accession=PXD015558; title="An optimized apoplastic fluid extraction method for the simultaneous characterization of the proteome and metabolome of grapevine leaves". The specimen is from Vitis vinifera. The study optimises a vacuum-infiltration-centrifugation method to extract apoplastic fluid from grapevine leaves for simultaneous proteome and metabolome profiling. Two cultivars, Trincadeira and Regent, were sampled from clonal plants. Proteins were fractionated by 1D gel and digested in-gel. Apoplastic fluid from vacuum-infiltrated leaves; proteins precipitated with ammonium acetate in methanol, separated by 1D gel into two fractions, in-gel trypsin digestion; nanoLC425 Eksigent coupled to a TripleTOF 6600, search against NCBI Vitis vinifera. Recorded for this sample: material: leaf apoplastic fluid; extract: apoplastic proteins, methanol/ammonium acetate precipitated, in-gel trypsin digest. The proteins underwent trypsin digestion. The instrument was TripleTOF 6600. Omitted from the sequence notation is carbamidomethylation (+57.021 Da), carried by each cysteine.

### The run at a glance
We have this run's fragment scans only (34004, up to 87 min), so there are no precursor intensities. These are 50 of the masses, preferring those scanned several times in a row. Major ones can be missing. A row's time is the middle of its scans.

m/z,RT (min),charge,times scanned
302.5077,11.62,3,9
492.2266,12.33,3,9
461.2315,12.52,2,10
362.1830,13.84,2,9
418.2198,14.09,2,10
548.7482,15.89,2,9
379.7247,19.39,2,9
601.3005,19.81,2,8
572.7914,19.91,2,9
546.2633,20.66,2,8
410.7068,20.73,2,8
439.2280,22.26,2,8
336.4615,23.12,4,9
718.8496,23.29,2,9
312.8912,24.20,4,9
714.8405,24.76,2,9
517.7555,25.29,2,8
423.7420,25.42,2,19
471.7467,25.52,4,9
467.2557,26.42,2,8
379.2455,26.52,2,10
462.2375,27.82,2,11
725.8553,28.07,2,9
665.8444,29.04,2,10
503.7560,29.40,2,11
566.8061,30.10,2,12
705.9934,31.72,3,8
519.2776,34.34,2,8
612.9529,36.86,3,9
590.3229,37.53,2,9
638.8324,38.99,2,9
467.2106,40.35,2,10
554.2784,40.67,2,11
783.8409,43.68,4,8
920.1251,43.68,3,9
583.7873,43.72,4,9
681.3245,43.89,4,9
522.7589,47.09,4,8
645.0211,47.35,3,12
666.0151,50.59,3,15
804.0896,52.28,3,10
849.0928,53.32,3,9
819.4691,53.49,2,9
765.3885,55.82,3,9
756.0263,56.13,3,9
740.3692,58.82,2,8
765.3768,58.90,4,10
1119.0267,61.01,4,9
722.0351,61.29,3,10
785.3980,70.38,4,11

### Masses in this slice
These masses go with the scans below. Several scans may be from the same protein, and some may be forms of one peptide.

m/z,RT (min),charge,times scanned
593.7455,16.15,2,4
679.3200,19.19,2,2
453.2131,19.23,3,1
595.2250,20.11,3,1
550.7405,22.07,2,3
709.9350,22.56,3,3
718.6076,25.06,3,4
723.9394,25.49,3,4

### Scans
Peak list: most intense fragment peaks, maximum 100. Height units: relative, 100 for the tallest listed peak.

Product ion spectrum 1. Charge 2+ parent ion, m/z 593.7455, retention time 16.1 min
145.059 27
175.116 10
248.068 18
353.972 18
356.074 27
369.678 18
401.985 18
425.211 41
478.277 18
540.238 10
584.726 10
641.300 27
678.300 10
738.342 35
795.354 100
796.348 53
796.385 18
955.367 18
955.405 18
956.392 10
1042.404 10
Assignments:
175.116  y1 +R
425.211  y3 +YS
540.238  y4 +D
641.300  y5 +T
738.342  y6 +P
369.678  y6^2+
795.354  y7 +G
955.405  y8 +C
1042.404  y9 +S
145.059  b2 +SG
584.726  prec-H2O^2+
248.068  SC internal
796.348  y7 isotope
956.392  y8 isotope
Candidate: SGSCGPTDYSR
Probability: 0.99

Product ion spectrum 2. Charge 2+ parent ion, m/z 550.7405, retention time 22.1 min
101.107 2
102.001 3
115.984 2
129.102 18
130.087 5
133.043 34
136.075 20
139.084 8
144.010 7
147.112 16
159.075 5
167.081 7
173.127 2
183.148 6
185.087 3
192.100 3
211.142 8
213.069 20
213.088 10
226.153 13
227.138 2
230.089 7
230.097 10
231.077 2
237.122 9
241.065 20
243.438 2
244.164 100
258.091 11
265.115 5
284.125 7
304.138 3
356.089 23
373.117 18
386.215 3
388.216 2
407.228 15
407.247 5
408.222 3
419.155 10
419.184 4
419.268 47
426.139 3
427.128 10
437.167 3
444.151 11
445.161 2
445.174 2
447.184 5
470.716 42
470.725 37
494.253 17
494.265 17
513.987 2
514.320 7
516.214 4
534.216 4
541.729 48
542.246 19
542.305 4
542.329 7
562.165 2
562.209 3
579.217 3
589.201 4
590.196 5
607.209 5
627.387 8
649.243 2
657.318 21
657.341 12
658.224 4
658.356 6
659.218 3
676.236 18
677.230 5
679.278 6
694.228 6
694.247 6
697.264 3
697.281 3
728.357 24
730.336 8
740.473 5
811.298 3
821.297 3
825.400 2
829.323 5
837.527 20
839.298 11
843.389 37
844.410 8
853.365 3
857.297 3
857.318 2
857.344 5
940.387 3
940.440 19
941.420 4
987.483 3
Assignments:
147.112  y1 +K
244.164  y2 +P
407.228  y3 +Y
494.265  y4 +S
657.318  y5 +Y
728.357  y6 +A
843.389  y7 +D
940.440  y8 +P
470.725  y8^2+
258.091  b2 +CP
373.117  b3 +D
444.151  b4 +A
607.209  b5 +Y
694.247  b6 +S
857.318  b7 +Y
129.102  y1-H2O
130.087  y1-NH3
226.153  y2-H2O
227.138  y2-NH3
426.139  b4-H2O
589.201  b5-H2O
676.236  b6-H2O
839.298  b7-H2O
133.043  a1
230.097  a2
579.217  a5
829.323  a7
541.729  prec-H2O^2+
213.088  PD internal
284.125  PDA internal
437.167  DAYS internal
447.184  PDAY internal
534.216  PDAYS internal
697.281  PDAYSY internal
101.107  Imm-K
136.075  Imm-Y
445.161  b4 isotope
677.230  b6-H2O isotope
Candidate: CPDAYSYPK
Probability: 0.99

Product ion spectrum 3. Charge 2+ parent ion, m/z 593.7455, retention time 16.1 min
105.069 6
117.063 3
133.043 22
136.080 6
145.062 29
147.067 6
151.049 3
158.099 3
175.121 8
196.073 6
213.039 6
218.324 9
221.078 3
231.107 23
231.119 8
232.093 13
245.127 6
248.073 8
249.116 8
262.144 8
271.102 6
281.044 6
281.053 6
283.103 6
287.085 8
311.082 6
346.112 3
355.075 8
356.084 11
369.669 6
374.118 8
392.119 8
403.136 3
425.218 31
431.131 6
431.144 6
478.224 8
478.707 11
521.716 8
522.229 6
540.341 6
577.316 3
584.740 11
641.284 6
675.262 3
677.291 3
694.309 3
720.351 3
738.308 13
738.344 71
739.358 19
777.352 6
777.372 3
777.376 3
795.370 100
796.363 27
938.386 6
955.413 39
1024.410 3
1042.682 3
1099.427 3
Same precursor as scan 1 and at about the same time. The peaks in common include scan 1's b2, y1, y3, y5, y6, y6^2+, y7 and y8.
Assignments:
175.121  y1 +R
262.144  y2 +S
425.218  y3 +Y
641.284  y5 +TD
738.344  y6 +P
369.669  y6^2+
795.370  y7 +G
955.413  y8 +C
521.716  y9^2+ +S
1099.427  y10 +G
145.062  b2 +SG
232.093  b3 +S
392.119  b4 +C
158.099  y1-NH3
245.127  y2-NH3
522.229  y4-H2O
720.351  y6-H2O
777.352  y7-H2O
938.386  y8-NH3
1024.410  y9-H2O
374.118  b4-H2O
431.131  b5-H2O
117.063  a2
584.740  prec-H2O^2+
248.073  SC internal
133.043  Imm-C(cam)
739.358  y6 isotope
796.363  y7 isotope
Candidate: SGSCGPTDYSR
Probability: 0.99

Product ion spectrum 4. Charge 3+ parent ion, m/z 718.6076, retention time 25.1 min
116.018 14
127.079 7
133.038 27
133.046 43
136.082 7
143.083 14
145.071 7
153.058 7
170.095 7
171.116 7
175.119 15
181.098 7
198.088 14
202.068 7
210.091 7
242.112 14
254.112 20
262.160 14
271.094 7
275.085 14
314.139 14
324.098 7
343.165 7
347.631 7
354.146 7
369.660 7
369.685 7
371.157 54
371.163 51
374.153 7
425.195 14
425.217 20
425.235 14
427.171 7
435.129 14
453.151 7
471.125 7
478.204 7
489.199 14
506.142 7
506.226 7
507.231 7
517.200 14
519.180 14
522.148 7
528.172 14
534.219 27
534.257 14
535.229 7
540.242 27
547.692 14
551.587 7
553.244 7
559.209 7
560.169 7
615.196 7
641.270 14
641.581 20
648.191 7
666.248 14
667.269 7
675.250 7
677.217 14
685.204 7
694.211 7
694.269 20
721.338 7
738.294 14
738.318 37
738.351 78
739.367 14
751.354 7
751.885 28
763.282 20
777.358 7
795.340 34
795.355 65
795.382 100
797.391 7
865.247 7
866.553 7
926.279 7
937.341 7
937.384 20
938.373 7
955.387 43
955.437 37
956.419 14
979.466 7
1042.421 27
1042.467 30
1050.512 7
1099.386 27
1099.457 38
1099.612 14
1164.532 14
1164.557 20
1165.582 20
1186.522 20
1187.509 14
Against scan 1, this peptide measures about 967.32 Da heavier. The peaks in common include that scan's y1, y3, y4, y6, y6^2+, y7, y8 and y9.
Assignments:
175.119  y1 +R
262.160  y2 +S
425.217  y3 +Y
540.242  y4 +D
641.270  y5 +T
738.351  y6 +P
369.685  y6^2+
795.355  y7 +G
955.387  y8 +C
478.204  y8^2+
1042.421  y9 +S
1099.457  y10 +G
1186.522  y11 +S
242.112  b2 +[Delta:H(2)C(2)]-TN
371.157  b3 +E
534.219  b4 +Y
694.269  b5 +C
721.338  y6-NH3
777.358  y7-H2O
937.384  y8-H2O
938.373  y8-NH3
517.200  b4-NH3
677.217  b5-NH3
343.165  a3
506.226  a4
666.248  a5
314.139  PTD internal
435.129  EYC-H2O internal
453.151  EYC internal
522.148  CCNS internal
133.046  Imm-C(cam)
535.229  b4 isotope
1187.509  y11 isotope
Candidate: [Delta:H(2)C(2)]-TNEYCCNSGSCGPTDYSR
Probability: 0.85

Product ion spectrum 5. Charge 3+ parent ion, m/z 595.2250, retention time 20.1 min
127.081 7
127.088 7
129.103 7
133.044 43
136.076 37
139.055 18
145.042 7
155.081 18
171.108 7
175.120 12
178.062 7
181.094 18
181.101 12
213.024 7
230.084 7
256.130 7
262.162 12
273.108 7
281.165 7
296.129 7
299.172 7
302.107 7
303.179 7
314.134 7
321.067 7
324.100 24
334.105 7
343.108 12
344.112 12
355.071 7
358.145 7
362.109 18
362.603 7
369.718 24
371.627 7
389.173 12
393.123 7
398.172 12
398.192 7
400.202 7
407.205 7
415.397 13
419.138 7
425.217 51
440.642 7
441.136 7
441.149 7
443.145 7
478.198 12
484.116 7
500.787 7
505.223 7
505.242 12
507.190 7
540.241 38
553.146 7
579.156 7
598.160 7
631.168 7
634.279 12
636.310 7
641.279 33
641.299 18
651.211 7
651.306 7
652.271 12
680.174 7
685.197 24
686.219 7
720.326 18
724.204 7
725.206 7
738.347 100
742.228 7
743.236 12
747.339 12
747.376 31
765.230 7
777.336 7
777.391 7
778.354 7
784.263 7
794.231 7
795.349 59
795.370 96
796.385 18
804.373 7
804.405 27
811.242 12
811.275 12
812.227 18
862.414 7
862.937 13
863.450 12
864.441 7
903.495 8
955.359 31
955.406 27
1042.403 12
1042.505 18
Against scan 1, the neutral mass is about 597.18 Da heavier. Shared peaks include that scan's y1, y3, y4, y6, y7, y8 and y9. Moved by the same mass: scan 1's b2 to 742.228 (b6 here).
Assignments:
175.120  y1 +R
425.217  y3 +YS
540.241  y4 +D
641.279  y5 +T
738.347  y6 +P
795.370  y7 +G
398.192  y7^2+
955.406  y8 +C
478.198  y8^2+
1042.403  y9 +S
324.100  b2 +YC
484.116  b3 +C
598.160  b4 +N
685.197  b5 +S
742.228  b6 +G
407.205  y3-H2O
720.326  y6-H2O
777.336  y7-H2O
778.354  y7-NH3
389.173  y7-H2O^2+
724.204  b6-H2O
725.206  b6-NH3
811.242  b7-H2O
812.227  b7-NH3
127.088  GP-CO internal
155.081  GP internal
256.130  GPT internal
296.129  PTD-H2O internal
314.134  PTD internal
321.067  CC internal
362.109  CNS internal
419.138  CNSG internal
133.044  Imm-C(cam)
136.076  Imm-Y
796.385  y7 isotope
Candidate: YCCNSGSCGPTDYSR
Probability: 0.99

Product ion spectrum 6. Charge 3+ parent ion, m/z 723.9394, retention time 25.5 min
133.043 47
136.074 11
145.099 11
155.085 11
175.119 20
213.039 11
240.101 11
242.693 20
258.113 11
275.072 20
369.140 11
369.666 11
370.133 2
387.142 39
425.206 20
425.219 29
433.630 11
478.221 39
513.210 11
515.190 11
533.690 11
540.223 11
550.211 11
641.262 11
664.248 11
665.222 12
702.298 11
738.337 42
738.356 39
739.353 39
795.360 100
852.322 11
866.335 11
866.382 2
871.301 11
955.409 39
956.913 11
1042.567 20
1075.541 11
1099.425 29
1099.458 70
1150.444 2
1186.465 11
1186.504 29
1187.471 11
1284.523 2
Against scan 4, this peptide measures about 16.00 Da heavier. Recurring here: that scan's y1, y3, y6, y7 and y10. Shifted by that mass: that scan's b2 to 258.113, b3 to 387.142, b4 to 550.211.
Assignments:
175.119  y1 +R
425.219  y3 +YS
540.223  y4 +D
738.337  y6 +PT
369.666  y6^2+
795.360  y7 +G
955.409  y8 +C
1099.458  y10 +GS
1186.465  y11 +S
258.113  b2 +[Acetyl]-TN
387.142  b3 +E
550.211  b4 +Y
513.210  y9-NH3^2+
240.101  b2-H2O
369.140  b3-H2O
370.133  b3-NH3
133.043  Imm-C(cam)
136.074  Imm-Y
739.353  y6 isotope
1187.471  y11 isotope
Candidate: [Acetyl]-TNEYCCNSGSCGPTDYSR
Probability: 0.85

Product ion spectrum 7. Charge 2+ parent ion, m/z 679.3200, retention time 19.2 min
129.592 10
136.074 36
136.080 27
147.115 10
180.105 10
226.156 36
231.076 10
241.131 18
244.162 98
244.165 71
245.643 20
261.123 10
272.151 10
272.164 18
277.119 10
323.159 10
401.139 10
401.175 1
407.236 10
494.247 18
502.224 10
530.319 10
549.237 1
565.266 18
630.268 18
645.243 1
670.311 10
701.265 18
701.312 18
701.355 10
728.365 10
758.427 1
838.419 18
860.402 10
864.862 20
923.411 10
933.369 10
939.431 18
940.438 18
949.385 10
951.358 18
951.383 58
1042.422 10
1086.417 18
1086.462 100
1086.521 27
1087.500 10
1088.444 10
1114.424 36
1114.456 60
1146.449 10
Relative to scan 2, this peptide measures about 257.16 Da heavier. Shared peaks include scan 2's y1, y2, y3, y6 and y8. Shifted by that mass: that scan's b3 to 630.268 (b5 here), b4 to 701.312 (b6 here), b7 to 1114.456 (b9 here).
Assignments:
147.115  y1 +K
244.165  y2 +P
407.236  y3 +Y
494.247  y4 +S
728.365  y6 +AY
940.438  y8 +PD
630.268  b5
701.312  b6 +A
951.383  b8 +YS
1114.456  b9 +Y
226.156  y2-H2O
923.411  y8-NH3
241.131  b2-NH3
401.175  b3-NH3
933.369  b8-H2O
549.237  b9-NH3^2+
1086.462  a9
670.311  prec-H2O^2+
136.074  Imm-Y
Candidate: TRCPDAYSYPK
Probability: 0.90

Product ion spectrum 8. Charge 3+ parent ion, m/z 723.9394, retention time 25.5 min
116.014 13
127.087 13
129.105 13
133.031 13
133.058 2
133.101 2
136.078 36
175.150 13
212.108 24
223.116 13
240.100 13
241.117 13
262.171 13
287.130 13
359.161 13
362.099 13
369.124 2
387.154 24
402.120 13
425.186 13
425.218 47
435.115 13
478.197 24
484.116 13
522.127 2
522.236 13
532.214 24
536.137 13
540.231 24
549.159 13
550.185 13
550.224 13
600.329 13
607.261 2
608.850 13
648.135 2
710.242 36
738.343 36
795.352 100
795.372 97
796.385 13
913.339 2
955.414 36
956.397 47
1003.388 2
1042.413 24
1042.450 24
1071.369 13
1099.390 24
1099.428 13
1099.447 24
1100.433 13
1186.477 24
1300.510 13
The same precursor as scan 6 and at about the same time. Recurring here: that scan's b4, y3, y4, y6, y7, y8, y10 and y11.
Assignments:
425.218  y3 +YSR
540.231  y4 +D
738.343  y6 +PT
795.372  y7 +G
955.414  y8 +C
478.197  y8^2+
1042.413  y9 +S
1099.447  y10 +G
1186.477  y11 +S
1300.510  y12 +N
387.154  b3 +[Acetyl]-TNE
550.224  b4 +Y
710.242  b5 +C
1071.369  b8 +CNS
522.236  y4-H2O
240.100  b2-H2O
532.214  b4-H2O
359.161  a3
435.115  CCN internal
136.078  Imm-Y
796.385  y7 isotope
1100.433  y10 isotope
Candidate: [Acetyl]-TNEYCCNSGSCGPTDYSR
Probability: 0.90

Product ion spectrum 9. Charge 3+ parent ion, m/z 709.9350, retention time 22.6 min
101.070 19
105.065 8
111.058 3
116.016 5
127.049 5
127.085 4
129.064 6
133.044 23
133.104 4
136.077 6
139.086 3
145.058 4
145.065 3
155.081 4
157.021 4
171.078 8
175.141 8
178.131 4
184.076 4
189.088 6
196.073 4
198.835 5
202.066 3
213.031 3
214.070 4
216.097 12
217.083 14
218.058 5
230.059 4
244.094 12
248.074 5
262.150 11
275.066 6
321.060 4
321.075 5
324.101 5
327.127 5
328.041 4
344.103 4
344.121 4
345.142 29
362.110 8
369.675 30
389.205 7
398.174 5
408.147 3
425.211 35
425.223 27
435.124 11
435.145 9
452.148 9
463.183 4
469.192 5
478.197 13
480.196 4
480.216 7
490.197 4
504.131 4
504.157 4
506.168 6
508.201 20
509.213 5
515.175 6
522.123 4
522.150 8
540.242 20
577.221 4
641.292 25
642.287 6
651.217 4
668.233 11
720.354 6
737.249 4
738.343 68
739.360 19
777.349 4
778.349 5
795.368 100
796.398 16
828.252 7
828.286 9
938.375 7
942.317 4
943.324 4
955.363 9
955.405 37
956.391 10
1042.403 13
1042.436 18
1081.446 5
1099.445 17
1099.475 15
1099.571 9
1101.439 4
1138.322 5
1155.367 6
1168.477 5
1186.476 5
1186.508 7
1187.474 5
Against scan 5, this peptide measures about 344.13 Da heavier. Shared peaks include that scan's y3, y4, y5, y6, y7, y8 and y8^2+. Shifted by that mass: that scan's b2 to 668.233 (b5 here), b3 to 828.252 (b6 here).
Assignments:
262.150  y2 +SR
425.211  y3 +Y
540.242  y4 +D
641.292  y5 +T
738.343  y6 +P
369.675  y6^2+
795.368  y7 +G
398.174  y7^2+
955.405  y8 +C
478.197  y8^2+
1042.436  y9 +S
1099.445  y10 +G
1186.476  y11 +S
217.083  b2 +TD
345.142  b3 +Q
508.201  b4 +Y
668.233  b5 +C
828.252  b6 +C
942.317  b7 +N
720.354  y6-H2O
777.349  y7-H2O
778.349  y7-NH3
938.375  y8-NH3
469.192  y8-H2O^2+
1081.446  y10-H2O
1168.477  y11-H2O
327.127  b3-H2O
490.197  b4-H2O
651.217  b5-NH3
1155.367  b10-H2O
189.088  a2
480.216  a4
127.049  SG-H2O internal
127.085  GP-CO internal
145.058  SG internal
155.081  GP internal
216.097  DQ-CO internal
218.058  CG internal
230.059  SC-H2O internal
244.094  DQ internal
248.074  SC internal
324.101  YC internal
344.103  CNS-H2O internal
362.110  CNS internal
522.150  CCNS internal
101.070  Imm-Q
133.044  Imm-C(cam)
136.077  Imm-Y
509.213  b4 isotope
642.287  y5 isotope
943.324  b7 isotope
1187.474  y11 isotope
Candidate: TDQYCCNSGSCGPTDYSR
Probability: 0.85

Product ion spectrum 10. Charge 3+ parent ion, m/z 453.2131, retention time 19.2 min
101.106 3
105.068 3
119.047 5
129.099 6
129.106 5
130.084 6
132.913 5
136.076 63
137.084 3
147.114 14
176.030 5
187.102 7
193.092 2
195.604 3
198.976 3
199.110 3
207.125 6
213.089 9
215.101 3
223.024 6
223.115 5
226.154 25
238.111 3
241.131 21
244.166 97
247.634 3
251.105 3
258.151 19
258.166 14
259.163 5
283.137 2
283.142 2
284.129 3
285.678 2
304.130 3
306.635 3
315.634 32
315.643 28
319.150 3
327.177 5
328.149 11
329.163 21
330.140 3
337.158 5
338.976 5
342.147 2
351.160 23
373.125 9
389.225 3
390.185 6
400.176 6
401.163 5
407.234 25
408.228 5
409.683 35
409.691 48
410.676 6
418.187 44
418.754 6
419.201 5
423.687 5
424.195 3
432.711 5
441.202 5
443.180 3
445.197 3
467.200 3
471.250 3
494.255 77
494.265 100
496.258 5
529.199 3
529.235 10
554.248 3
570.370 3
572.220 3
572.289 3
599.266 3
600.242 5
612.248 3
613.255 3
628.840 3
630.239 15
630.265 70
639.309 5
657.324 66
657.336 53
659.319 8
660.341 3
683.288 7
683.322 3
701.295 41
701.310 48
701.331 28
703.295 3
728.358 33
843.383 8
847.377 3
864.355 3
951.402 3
The same neutral mass as scan 7, at another charge and at about the same time. Recurring here: that scan's b5, b6, b8, y1, y2, y3 and y6.
Assignments:
147.114  y1 +K
244.166  y2 +P
407.234  y3 +Y
494.265  y4 +S
247.634  y4^2+
657.324  y5 +Y
329.163  y5^2+
728.358  y6 +A
843.383  y7 +D
258.151  b2 +TR
418.187  b3 +C
630.265  b5 +PD
315.634  b5^2+
701.310  b6 +A
351.160  b6^2+
864.355  b7 +Y
951.402  b8 +S
129.099  y1-H2O
130.084  y1-NH3
226.154  y2-H2O
389.225  y3-H2O
195.604  y3-NH3^2+
639.309  y5-H2O
241.131  b2-NH3
400.176  b3-H2O
401.163  b3-NH3
612.248  b5-H2O
613.255  b5-NH3
306.635  b5-H2O^2+
683.288  b6-H2O
342.147  b6-H2O^2+
423.687  b7-H2O^2+
467.200  b8-H2O^2+
390.185  a3
213.089  PD internal
251.105  YS internal
284.129  PDA internal
101.106  Imm-K
136.076  Imm-Y
424.195  b7-H2O^2+ isotope
Candidate: TRCPDAYSYPK
Probability: 0.99

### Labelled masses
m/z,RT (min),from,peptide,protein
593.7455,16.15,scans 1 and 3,SGSCGPTDYSR,Thaumatin-like protein (A0ABY9BIY9)
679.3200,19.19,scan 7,TRCPDAYSYPK,Thaumatin-like protein (A0ABY9BIY9)
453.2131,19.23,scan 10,TRCPDAYSYPK,Thaumatin-like protein (A0ABY9BIY9)
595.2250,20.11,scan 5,YCCNSGSCGPTDYSR,Thaumatin-like protein (A0ABY9BIY9)
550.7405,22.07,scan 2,CPDAYSYPK,Thaumatin-like protein (A0ABY9BIY9)
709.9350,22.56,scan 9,TDQYCCNSGSCGPTDYSR,-
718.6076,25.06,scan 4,[Delta:H(2)C(2)]-TNEYCCNSGSCGPTDYSR,Thaumatin-like protein (A0ABY9BIY9)
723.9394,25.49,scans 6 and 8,[Acetyl]-TNEYCCNSGSCGPTDYSR,Thaumatin-like protein (A0ABY9BIY9)

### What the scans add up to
- Scans 1, 2, 3, 4, 5, 6, 7, 8 and 10: 5 peptides of Thaumatin-like protein (VitviT2T_002050, A0ABY9BIY9). These scans cover residues 173-190 and 194-204 of its 225 residues.